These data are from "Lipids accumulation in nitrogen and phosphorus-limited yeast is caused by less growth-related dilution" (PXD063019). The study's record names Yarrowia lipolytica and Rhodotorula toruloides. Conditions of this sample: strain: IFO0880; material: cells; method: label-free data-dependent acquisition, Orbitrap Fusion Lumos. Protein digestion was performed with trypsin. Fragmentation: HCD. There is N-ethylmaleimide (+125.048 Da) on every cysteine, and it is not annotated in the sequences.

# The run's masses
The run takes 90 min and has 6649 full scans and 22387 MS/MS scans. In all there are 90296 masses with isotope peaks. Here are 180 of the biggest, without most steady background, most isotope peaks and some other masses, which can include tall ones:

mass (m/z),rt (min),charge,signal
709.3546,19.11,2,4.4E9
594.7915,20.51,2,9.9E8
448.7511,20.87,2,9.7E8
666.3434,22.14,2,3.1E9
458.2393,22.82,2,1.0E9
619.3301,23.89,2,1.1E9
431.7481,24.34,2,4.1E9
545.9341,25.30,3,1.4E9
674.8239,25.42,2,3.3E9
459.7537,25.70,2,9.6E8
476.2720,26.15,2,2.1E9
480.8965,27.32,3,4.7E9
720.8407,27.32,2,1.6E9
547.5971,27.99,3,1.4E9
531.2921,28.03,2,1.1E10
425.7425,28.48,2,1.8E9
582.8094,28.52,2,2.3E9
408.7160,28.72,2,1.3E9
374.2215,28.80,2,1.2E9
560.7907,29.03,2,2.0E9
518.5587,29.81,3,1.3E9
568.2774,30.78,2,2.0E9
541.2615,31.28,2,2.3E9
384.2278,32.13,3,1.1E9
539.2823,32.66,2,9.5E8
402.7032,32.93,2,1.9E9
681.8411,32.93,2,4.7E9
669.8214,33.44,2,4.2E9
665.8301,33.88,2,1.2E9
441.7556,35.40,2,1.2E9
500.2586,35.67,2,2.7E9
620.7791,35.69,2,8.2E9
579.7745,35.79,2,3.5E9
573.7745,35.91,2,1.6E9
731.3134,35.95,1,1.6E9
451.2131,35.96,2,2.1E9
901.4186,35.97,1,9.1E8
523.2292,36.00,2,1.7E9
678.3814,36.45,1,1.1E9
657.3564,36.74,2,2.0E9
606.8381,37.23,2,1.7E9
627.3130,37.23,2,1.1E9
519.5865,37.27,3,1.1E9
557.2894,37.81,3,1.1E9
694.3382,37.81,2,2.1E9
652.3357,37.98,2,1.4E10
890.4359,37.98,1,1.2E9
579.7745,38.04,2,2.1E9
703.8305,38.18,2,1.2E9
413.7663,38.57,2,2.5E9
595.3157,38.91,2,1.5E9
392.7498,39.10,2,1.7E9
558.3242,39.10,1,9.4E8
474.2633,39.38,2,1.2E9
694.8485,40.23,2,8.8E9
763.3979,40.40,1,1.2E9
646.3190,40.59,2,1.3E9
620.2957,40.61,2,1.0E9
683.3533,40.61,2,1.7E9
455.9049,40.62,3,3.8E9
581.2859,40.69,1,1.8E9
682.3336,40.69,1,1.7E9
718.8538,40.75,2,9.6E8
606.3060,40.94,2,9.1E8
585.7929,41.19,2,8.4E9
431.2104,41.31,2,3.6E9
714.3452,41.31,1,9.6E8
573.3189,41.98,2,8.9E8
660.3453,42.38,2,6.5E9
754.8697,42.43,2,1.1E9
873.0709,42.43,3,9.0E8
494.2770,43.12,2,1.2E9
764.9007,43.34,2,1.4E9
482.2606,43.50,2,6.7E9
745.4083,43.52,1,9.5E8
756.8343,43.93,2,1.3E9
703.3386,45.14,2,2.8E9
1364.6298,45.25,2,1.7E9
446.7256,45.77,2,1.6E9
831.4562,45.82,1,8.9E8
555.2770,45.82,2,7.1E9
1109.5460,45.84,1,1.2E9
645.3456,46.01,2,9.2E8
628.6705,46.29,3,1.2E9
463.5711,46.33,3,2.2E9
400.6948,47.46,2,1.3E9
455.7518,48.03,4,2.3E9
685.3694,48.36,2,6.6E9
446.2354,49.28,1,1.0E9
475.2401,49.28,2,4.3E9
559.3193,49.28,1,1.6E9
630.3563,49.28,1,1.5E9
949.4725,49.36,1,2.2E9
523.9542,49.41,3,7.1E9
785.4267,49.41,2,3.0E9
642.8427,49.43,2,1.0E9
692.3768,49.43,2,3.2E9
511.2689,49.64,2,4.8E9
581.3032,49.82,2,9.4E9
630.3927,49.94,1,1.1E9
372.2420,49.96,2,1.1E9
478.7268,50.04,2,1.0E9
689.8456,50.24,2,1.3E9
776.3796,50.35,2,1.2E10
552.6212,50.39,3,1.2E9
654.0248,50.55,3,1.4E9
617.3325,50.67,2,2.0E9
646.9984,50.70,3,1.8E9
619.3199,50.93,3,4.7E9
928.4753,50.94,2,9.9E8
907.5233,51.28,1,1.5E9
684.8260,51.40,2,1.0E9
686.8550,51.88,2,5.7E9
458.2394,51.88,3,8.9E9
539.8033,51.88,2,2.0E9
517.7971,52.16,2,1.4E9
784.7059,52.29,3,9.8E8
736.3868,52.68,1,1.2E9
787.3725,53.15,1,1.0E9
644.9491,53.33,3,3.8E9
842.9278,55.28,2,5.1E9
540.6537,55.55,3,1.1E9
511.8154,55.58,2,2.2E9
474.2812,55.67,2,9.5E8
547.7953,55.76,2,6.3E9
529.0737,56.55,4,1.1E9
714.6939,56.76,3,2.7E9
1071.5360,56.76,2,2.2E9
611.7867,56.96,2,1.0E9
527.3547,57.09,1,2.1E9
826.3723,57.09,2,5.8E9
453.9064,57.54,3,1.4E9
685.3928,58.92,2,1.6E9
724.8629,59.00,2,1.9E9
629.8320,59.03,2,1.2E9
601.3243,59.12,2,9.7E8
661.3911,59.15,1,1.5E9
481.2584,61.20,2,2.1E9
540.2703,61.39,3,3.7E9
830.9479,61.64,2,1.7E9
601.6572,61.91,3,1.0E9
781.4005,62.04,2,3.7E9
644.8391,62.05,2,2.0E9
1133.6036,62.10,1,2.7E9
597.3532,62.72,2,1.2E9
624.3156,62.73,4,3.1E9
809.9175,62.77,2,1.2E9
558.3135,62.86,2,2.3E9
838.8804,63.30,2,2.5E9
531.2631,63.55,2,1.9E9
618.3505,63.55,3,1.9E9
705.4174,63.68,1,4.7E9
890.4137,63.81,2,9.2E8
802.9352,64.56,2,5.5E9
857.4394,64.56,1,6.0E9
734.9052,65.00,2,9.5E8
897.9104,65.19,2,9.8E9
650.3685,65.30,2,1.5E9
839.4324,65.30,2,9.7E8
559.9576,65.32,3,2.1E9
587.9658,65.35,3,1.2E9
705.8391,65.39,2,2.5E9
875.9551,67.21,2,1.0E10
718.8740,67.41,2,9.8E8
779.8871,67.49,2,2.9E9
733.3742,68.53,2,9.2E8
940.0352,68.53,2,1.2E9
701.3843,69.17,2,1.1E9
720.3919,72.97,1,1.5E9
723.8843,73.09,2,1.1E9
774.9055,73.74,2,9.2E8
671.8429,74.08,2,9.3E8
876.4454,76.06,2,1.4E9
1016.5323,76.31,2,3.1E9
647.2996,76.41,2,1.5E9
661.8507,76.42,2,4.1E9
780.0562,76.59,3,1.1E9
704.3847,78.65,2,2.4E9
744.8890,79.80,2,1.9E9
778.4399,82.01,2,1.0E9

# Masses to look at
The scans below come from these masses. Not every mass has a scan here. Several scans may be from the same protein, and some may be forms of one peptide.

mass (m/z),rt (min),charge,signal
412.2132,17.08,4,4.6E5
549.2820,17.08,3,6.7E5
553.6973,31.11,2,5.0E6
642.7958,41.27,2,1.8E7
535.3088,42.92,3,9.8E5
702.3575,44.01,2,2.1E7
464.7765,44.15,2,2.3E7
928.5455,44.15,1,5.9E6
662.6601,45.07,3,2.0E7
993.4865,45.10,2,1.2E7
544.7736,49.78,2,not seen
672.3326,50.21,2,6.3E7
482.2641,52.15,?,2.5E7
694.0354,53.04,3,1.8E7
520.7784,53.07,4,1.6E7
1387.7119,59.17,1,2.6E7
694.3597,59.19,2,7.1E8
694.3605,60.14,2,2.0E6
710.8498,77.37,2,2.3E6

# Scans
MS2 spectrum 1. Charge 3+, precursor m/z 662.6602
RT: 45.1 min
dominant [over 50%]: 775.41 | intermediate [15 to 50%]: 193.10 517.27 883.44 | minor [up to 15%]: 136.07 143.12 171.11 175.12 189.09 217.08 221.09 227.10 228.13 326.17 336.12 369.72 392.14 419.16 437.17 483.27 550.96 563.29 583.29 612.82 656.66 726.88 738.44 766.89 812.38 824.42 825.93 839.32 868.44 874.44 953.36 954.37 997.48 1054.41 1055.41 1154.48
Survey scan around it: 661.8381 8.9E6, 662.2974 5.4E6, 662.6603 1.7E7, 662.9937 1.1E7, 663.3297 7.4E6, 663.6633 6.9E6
Peak annotations: 175.12 is y1, 483.27 is y4, 738.44 is y6, 369.72 is y6²⁺, 563.29 is y10²⁺, 612.82 is y11²⁺, 726.88 is y13²⁺, 775.41 is y14²⁺, 825.93 is y15²⁺, 550.96 is y15³⁺, 883.44 is y16²⁺, 221.09 is b2, 336.12 is b3, 437.17 is b4, 766.89 is y14-NH3²⁺, 874.44 is y16-H2O²⁺, 419.16 is b4-H2O, 193.10 is a2, 656.66 is p-H2O³⁺, 189.09 is int DT-CO, 217.08 is int DT, 227.10 is int PE, 326.17 is int PEV, 136.07 is imm(Y)
Match: GYDTPEVVSANDVRPPNR, secure
Source protein: a variant or close relative of BY PROTMAP: gi|342319356|gb|EGU11305.1| polyketide synthase [Rhodotorula glutinis ATCC 204091] (FGENESH: predicted gene_1.270, A0A0K3C4A0)

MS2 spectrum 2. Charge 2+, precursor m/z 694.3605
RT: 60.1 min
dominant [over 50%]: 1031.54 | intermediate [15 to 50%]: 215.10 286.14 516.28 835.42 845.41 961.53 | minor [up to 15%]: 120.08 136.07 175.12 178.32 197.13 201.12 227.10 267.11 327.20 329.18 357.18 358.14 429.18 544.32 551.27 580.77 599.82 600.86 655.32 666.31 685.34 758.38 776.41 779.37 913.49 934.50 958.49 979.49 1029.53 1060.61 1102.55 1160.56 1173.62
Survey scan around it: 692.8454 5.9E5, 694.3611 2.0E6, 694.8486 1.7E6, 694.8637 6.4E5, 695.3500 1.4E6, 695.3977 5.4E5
Peak annotations: 835.42 is y7, 934.50 is y8, 1031.54 is y9, 516.28 is y9²⁺, 1173.62 is y11, 215.10 is b2, 286.14 is b3, 357.18 is b4, 329.18 is a4, 197.13 is int PV, 201.12 is int VT, 655.32 is int PVTVEE
Match: VDAAPVTVEEVMK, probable
Source protein: S-methyl-5'-thioadenosine phosphorylase (RHTO0S_23e02234g, A0A061BQ41)

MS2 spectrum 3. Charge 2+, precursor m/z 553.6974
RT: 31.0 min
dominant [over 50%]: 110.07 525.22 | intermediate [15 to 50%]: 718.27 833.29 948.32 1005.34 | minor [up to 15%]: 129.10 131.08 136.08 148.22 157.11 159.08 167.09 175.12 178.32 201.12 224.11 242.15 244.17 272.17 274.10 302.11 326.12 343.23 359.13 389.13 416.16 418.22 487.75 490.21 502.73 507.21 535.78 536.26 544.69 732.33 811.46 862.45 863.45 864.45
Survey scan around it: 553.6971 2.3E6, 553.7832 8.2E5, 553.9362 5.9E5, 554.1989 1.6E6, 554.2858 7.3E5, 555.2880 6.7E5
Peak annotations: 175.12 is y1, 490.21 is y3, 718.27 is y4, 833.29 is y5, 948.32 is y6, 1005.34 is y7, 159.08 is b2, 274.10 is b3, 389.13 is b4, 157.11 is y1-H2O, 131.08 is a2, 544.69 is p-H2O²⁺
Match: TGDDCSCR, secure
Source protein: BY PROTMAP: gi|342319356|gb|EGU11305.1| polyketide synthase [Rhodotorula glutinis ATCC 204091] (FGENESH: predicted gene_1.270, A0A0K3C4A0)

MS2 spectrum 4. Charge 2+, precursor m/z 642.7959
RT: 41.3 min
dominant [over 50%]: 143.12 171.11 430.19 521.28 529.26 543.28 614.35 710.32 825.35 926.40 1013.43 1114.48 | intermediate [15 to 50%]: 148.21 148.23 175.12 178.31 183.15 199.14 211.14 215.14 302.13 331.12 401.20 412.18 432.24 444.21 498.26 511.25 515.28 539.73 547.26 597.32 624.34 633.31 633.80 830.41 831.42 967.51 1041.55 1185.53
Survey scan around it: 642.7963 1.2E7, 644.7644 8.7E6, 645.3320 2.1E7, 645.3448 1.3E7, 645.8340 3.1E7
Peak annotations: 175.12 is y1, 432.24 is y3, 547.26 is y4, 710.32 is y5, 825.35 is y6, 926.40 is y7, 1013.43 is y8, 1114.48 is y9, 1185.53 is y10, 171.11 is b2, 143.12 is a2
Match: VATSTDYDAWR, secure
Source protein: S-methyl-5'-thioadenosine phosphorylase (RHTO0S_23e02234g, A0A061BQ41)

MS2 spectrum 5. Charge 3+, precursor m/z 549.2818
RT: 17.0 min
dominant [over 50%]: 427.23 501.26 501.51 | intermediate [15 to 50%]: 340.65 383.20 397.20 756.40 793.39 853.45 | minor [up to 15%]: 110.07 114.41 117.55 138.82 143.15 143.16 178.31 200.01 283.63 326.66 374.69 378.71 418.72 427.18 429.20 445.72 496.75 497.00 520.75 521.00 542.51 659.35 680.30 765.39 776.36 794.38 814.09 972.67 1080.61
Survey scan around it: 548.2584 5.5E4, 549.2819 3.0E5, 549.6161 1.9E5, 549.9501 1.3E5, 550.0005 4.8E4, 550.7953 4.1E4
Peak annotations: 659.35 is y6, 756.40 is y7, 378.71 is y7²⁺, 853.45 is y8, 427.23 is y8²⁺, 429.20 is b4, 283.63 is b5²⁺, 680.30 is b6, 340.65 is b6²⁺, 793.39 is b7, 397.20 is b7²⁺, 445.72 is b8²⁺, 418.72 is y8-NH3²⁺, 776.36 is b7-NH3, 765.39 is a7, 110.07 is imm(H)
Match: HGPHHNIPPSNVPSR, probable
Source protein: S-methyl-5'-thioadenosine phosphorylase (RHTO0S_23e02234g, A0A061BQ41)

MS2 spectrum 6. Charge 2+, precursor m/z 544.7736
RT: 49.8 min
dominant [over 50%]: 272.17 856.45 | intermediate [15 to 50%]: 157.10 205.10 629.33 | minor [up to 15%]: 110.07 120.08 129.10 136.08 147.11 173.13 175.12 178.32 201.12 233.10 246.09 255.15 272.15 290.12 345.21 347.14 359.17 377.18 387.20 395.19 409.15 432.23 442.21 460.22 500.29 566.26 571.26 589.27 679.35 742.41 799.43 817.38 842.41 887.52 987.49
Peak annotations: 175.12 is y1, 272.17 is y2, 387.20 is y3, 500.29 is y4, 629.33 is y5, 742.41 is y6, 799.43 is y7, 856.45 is y8, 987.49 is y9, 233.10 is b2, 290.12 is b3, 347.14 is b4, 460.22 is b5, 589.27 is b6, 817.38 is b8, 255.15 is y2-NH3, 442.21 is b5-H2O, 571.26 is b6-H2O, 205.10 is a2, 432.23 is a5, 246.09 is int MGG, 359.17 is int MGGL
Match: TMGGLEIDPR, secure
Source protein: fumarate reductase (NADH) (RHTO0S_11e07008g, A0A061B9B8)

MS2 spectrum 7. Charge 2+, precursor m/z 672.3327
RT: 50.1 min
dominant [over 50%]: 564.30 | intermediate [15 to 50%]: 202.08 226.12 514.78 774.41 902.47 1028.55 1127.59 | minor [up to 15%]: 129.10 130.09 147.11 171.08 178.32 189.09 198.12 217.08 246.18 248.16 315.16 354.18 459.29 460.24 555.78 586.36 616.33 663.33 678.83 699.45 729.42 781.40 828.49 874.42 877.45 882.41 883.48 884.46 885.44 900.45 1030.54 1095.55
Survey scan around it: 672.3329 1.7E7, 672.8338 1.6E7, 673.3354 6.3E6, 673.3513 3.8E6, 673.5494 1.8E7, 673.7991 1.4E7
Peak annotations: 147.11 is y1, 246.18 is y2, 459.29 is y4, 774.41 is y6, 902.47 is y7, 1030.54 is y8, 1127.59 is y9, 564.30 is y9²⁺, 217.08 is b2, 129.10 is y1-H2O, 130.09 is y1-NH3, 884.46 is y7-H2O, 885.44 is y7-NH3, 555.78 is y9-NH3²⁺, 189.09 is a2, 663.33 is p-H2O²⁺, 198.12 is int PQ-CO, 226.12 is int PQ, 354.18 is int PQQ
Match: TDPQQWENVVK, secure
Source protein: DNA primase (FGENESH: predicted gene_18.57, A0A0K3CSN8)

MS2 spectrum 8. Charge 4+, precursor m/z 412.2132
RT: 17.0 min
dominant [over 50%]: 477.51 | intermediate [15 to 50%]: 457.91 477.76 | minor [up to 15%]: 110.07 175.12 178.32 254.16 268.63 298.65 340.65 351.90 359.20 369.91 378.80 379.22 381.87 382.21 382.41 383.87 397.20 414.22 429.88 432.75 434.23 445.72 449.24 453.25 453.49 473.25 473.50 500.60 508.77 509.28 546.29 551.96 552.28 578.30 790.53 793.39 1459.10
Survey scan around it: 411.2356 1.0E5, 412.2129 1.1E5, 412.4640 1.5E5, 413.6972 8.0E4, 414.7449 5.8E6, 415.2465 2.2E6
Same neutral mass as scan 5, at another charge and at about the same time. Recurring here: that scan's b6²⁺, b7, b7²⁺ and b8²⁺.
Peak annotations: 175.12 is y1, 359.20 is y3, 340.65 is b6²⁺, 793.39 is b7, 397.20 is b7²⁺, 445.72 is b8²⁺, 429.88 is b12³⁺, 110.07 is imm(H)
Match: HGPHHNIPPSNVPSR, probable
Source protein: S-methyl-5'-thioadenosine phosphorylase (RHTO0S_23e02234g, A0A061BQ41)

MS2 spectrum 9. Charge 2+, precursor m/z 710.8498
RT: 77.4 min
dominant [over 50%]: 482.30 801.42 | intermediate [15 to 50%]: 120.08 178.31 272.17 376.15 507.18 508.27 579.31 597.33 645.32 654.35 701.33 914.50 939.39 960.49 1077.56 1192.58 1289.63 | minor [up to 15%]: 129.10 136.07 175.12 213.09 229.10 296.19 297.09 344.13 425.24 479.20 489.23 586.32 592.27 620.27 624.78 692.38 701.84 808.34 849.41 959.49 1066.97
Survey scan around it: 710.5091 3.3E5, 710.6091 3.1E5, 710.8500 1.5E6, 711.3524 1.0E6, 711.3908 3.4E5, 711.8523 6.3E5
Peak annotations: 175.12 is y1, 272.17 is y2, 482.30 is y4, 597.33 is y5, 654.35 is y6, 801.42 is y7, 914.50 is y8, 1077.56 is y9, 1192.58 is y10, 1289.63 is y11, 645.32 is y11²⁺, 229.10 is b2, 344.13 is b3, 507.18 is b4, 620.27 is b5, 939.39 is b8, 479.20 is a4, 701.84 is p-H2O²⁺, 213.09 is int PD, 376.15 is int PDY, 489.23 is int PDYL, 120.08 is imm(F), 136.07 is imm(Y)
Match: MPDYLFGDPIPR, secure
Source protein: Alpha/Beta hydrolase fold (FGENESH: predicted gene_15.184, A0A0K3CQQ8)

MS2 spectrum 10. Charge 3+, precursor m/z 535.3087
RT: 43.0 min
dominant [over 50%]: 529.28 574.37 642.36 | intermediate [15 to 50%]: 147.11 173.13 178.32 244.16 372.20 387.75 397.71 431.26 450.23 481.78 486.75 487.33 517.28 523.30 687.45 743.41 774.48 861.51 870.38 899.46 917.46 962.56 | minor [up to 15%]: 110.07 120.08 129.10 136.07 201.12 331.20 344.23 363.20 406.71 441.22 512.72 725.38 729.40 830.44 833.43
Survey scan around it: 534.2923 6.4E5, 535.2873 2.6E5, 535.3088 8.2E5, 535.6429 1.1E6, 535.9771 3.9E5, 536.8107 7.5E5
Peak annotations: 147.11 is y1, 487.33 is y4, 574.37 is y5, 687.45 is y6, 344.23 is y6²⁺, 774.48 is y7, 387.75 is y7²⁺, 861.51 is y8, 431.26 is y8²⁺, 962.56 is y9, 481.78 is y9²⁺, 642.36 is b6, 743.41 is b7, 372.20 is b7²⁺, 830.44 is b8, 917.46 is b9, 729.40 is b14²⁺, 129.10 is y1-H2O, 725.38 is b7-H2O, 363.20 is b7-H2O²⁺, 406.71 is b8-H2O²⁺, 899.46 is b9-H2O, 450.23 is b9-H2O²⁺, 173.13 is int SL-CO, 201.12 is int SL
Match: RTEAALTSSLSALRK, secure
Source protein: BY PROTMAP: gi|342319143|gb|EGU11093.1| Proteophosphoglycan 5 [Rhodotorula glutinis ATCC 204091] (FGENESH: predicted gene_10.332, A0A0K3CIZ0)

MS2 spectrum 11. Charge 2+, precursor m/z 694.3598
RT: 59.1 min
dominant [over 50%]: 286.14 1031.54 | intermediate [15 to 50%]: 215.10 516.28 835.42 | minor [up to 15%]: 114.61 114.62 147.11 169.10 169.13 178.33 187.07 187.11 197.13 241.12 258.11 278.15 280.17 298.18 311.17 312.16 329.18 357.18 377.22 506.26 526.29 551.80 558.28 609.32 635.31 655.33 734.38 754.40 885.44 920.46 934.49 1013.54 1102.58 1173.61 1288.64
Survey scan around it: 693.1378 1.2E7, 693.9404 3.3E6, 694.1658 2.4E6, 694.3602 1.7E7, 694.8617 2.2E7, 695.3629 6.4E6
The same precursor as scan 2. Recurring here: scan 2's b2, b3, b4, y7, y8, y9, y9²⁺ and y11.
Peak annotations: 147.11 is y1, 278.15 is y2, 377.22 is y3, 506.26 is y4, 635.31 is y5, 734.38 is y6, 835.42 is y7, 934.49 is y8, 1031.54 is y9, 516.28 is y9²⁺, 1102.58 is y10, 551.80 is y10²⁺, 1173.61 is y11, 1288.64 is y12, 215.10 is b2, 286.14 is b3, 357.18 is b4, 1013.54 is y9-H2O, 187.11 is a2, 329.18 is a4, 169.10 is int AP, 169.13 is int PV-CO, 187.07 is int DA, 197.13 is int PV, 258.11 is int DAA, 280.17 is int PVT-H2O, 298.18 is int PVT, 526.29 is int PVTVE, 655.33 is int PVTVEE
Match: VDAAPVTVEEVMK, secure
Source protein: S-methyl-5'-thioadenosine phosphorylase (RHTO0S_23e02234g, A0A061BQ41)

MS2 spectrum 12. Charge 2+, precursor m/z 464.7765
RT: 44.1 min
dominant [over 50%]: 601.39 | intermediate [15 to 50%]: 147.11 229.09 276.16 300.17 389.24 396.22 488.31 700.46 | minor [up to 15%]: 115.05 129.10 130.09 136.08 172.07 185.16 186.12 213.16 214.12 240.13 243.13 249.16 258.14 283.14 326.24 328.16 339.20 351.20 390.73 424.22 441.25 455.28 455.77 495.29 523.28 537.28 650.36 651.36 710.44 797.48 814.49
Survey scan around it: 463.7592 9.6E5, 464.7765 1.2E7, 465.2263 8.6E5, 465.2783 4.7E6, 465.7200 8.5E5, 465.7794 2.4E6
Peak annotations: 147.11 is y1, 276.16 is y2, 389.24 is y3, 488.31 is y4, 601.39 is y5, 700.46 is y6, 115.05 is b2, 229.09 is b3, 328.16 is b4, 441.25 is b5, 129.10 is y1-H2O, 130.09 is y1-NH3, 258.14 is y2-H2O, 797.48 is y7-NH3, 424.22 is b5-NH3, 523.28 is b6-NH3, 300.17 is a4, 455.77 is p-H2O²⁺, 172.07 is int GN, 185.16 is int VL-CO, 186.12 is int NV-CO, 213.16 is int VL, 214.12 is int NV, 243.13 is int LE, 326.24 is int LVL, 455.28 is int LVLE
Match: GGNVLVLEK, secure
Source protein: fumarate reductase (NADH) (RHTO0S_11e07008g, A0A061B9B8)

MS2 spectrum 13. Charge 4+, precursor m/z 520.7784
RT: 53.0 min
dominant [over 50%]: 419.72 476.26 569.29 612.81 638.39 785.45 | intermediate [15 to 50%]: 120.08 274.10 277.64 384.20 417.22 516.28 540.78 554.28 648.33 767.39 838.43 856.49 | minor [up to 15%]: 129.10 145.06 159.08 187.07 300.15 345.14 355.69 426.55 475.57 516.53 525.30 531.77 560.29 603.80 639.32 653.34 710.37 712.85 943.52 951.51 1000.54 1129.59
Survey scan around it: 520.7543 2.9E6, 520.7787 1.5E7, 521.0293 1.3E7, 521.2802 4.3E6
Peak annotations: 417.22 is y4, 554.28 is y5, 277.64 is y5²⁺, 653.34 is y6, 710.37 is y7, 355.69 is y7²⁺, 767.39 is y8, 384.20 is y8²⁺, 838.43 is y9, 419.72 is y9²⁺, 951.51 is y10, 476.26 is y10²⁺, 540.78 is y11²⁺, 569.29 is y12²⁺, 612.81 is y13²⁺, 648.33 is y14²⁺, 525.30 is b5, 638.39 is b6, 785.45 is b7, 856.49 is b8, 943.52 is b9, 1000.54 is b10, 1129.59 is b11, 531.77 is y11-H2O²⁺, 560.29 is y12-H2O²⁺, 603.80 is y13-H2O²⁺, 639.32 is y14-H2O²⁺, 712.85 is y15-H2O²⁺, 516.28 is p-H2O⁴⁺, 145.06 is int SG, 159.08 is int AS, 187.07 is int EG, 274.10 is int SGE, 300.15 is int IEG, 345.14 is int ASGE, 120.08 is imm(F), 516.53 is p-H2O⁴⁺ iso1
Match: KPIEGLFASGEIAGGVHGANR, secure
Source protein: fumarate reductase (NADH) (RHTO0S_11e07008g, A0A061B9B8)

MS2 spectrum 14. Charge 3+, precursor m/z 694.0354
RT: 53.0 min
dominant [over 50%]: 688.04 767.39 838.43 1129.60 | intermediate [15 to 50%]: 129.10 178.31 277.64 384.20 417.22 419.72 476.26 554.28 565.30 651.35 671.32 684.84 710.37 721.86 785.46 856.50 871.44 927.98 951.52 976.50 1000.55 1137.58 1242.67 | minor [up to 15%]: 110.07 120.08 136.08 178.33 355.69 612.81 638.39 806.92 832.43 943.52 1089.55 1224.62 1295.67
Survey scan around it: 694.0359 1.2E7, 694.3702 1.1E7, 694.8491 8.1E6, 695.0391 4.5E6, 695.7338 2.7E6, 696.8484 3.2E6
Same neutral mass as scan 13, in a different charge state and at about the same time. Shared peaks include scan 13's y7²⁺, y8, y8²⁺, y9, y9²⁺, y10, y10²⁺ and y13²⁺.
Peak annotations: 417.22 is y4, 554.28 is y5, 277.64 is y5²⁺, 710.37 is y7, 355.69 is y7²⁺, 767.39 is y8, 384.20 is y8²⁺, 838.43 is y9, 419.72 is y9²⁺, 951.52 is y10, 476.26 is y10²⁺, 1137.58 is y12, 1224.62 is y13, 612.81 is y13²⁺, 721.86 is y15²⁺, 806.92 is y17²⁺, 871.44 is y18²⁺, 927.98 is y19²⁺, 638.39 is b6, 785.46 is b7, 856.50 is b8, 943.52 is b9, 1000.55 is b10, 1129.60 is b11, 565.30 is b11²⁺, 1242.67 is b12, 688.04 is p-H2O³⁺, 110.07 is imm(H), 120.08 is imm(F)
Match: KPIEGLFASGEIAGGVHGANR, secure
Source protein: fumarate reductase (NADH) (RHTO0S_11e07008g, A0A061B9B8)

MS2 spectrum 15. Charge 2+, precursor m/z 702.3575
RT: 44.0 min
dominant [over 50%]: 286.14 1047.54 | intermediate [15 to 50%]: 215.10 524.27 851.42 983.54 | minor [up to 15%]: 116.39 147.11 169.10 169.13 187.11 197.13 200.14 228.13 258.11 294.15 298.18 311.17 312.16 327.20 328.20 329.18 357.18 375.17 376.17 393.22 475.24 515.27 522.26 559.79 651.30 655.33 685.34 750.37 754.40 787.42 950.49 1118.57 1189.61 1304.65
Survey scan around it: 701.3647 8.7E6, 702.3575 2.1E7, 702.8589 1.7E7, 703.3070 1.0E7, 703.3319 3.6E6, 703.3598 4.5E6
Against scan 2, the neutral mass is about 15.99 Da heavier. Recurring here: scan 2's b2, b3 and b4. Moved by the same mass, divided by the ion's charge: scan 2's y7 to 851.42, y8 to 950.49, y9 to 1047.54, y9²⁺ to 524.27, y11 to 1189.61.
Peak annotations: 147.11 is y1, 294.15 is y2, 393.22 is y3, 522.26 is y4, 651.30 is y5, 750.37 is y6, 851.42 is y7, 950.49 is y8, 1047.54 is y9, 524.27 is y9²⁺, 1118.57 is y10, 559.79 is y10²⁺, 1189.61 is y11, 1304.65 is y12, 215.10 is b2, 286.14 is b3, 357.18 is b4, 787.42 is y7-CH4SO, 983.54 is y9-CH4SO, 515.27 is y9-H2O²⁺, 187.11 is a2, 329.18 is a4, 169.10 is int AP, 169.13 is int PV-CO, 197.13 is int PV, 258.11 is int DAA, 298.18 is int PVT, 655.33 is int PVTVEE
Match: VDAAPVTVEEVM[+15.9949]K, secure
Source protein: S-methyl-5'-thioadenosine phosphorylase (RHTO0S_23e02234g, A0A061BQ41)

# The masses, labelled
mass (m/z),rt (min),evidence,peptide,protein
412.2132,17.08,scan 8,HGPHHNIPPSNVPSR,S-methyl-5'-thioadenosine phosphorylase (A0A061BQ41)
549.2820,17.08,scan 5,HGPHHNIPPSNVPSR,S-methyl-5'-thioadenosine phosphorylase (A0A061BQ41)
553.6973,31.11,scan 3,TGDDCSCR,BY PROTMAP: gi|342319356|gb|EGU11305.1| polyketide synthase [Rhodotorula glutinis ATCC 204091] (A0A0K3C4A0)
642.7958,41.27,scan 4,VATSTDYDAWR,S-methyl-5'-thioadenosine phosphorylase (A0A061BQ41)
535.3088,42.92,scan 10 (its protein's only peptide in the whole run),RTEAALTSSLSALRK,BY PROTMAP: gi|342319143|gb|EGU11093.1| Proteophosphoglycan 5 [Rhodotorula glutinis ATCC 204091] (A0A0K3CIZ0) (rests on one peptide)
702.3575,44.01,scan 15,VDAAPVTVEEVM[+15.9949]K,S-methyl-5'-thioadenosine phosphorylase (A0A061BQ41)
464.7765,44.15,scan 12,GGNVLVLEK,fumarate reductase (NADH) (A0A061B9B8)
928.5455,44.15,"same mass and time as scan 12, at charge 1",GGNVLVLEK,fumarate reductase (NADH) (A0A061B9B8)
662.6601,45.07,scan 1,GYDTPEVVSANDVRPPNR,a variant or close relative of BY PROTMAP: gi|342319356|gb|EGU11305.1| polyketide synthase [Rhodotorula glutinis ATCC 204091] (A0A0K3C4A0)
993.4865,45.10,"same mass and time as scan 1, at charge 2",GYDTPEVVSANDVRPPNR,a variant or close relative of BY PROTMAP: gi|342319356|gb|EGU11305.1| polyketide synthase [Rhodotorula glutinis ATCC 204091] (A0A0K3C4A0)
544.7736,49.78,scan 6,TMGGLEIDPR,fumarate reductase (NADH) (A0A061B9B8)
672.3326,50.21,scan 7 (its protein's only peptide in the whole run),TDPQQWENVVK,DNA primase (A0A0K3CSN8) (rests on one peptide)
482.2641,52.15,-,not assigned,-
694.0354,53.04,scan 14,KPIEGLFASGEIAGGVHGANR,fumarate reductase (NADH) (A0A061B9B8)
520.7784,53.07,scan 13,KPIEGLFASGEIAGGVHGANR,fumarate reductase (NADH) (A0A061B9B8)
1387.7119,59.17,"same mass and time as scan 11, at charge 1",VDAAPVTVEEVMK,S-methyl-5'-thioadenosine phosphorylase (A0A061BQ41)
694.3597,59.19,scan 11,VDAAPVTVEEVMK,S-methyl-5'-thioadenosine phosphorylase (A0A061BQ41)
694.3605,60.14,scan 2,VDAAPVTVEEVMK,S-methyl-5'-thioadenosine phosphorylase (A0A061BQ41)
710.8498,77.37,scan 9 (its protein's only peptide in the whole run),MPDYLFGDPIPR,Alpha/Beta hydrolase fold (A0A0K3CQQ8) (rests on one peptide)

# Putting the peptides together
- Scans 1 and 3: 2 peptides of BY PROTMAP: gi|342319356|gb|EGU11305.1| polyketide synthase [Rhodotorula glutinis ATCC 204091] (FGENESH: predicted gene_1.270, A0A0K3C4A0) or of its close relatives.
- Scans 2, 4, 5, 8, 11 and 15: 3 peptides of S-methyl-5'-thioadenosine phosphorylase (RHTO0S_23e02234g, A0A061BQ41). These scans cover residues 70-84 and 232-255 of its 354 residues.
- Scans 6, 12, 13 and 14: 3 peptides of fumarate reductase (NADH) (RHTO0S_11e07008g, A0A061B9B8). These scans cover residues 26-34, 400-409 and 418-438 of its 633 residues.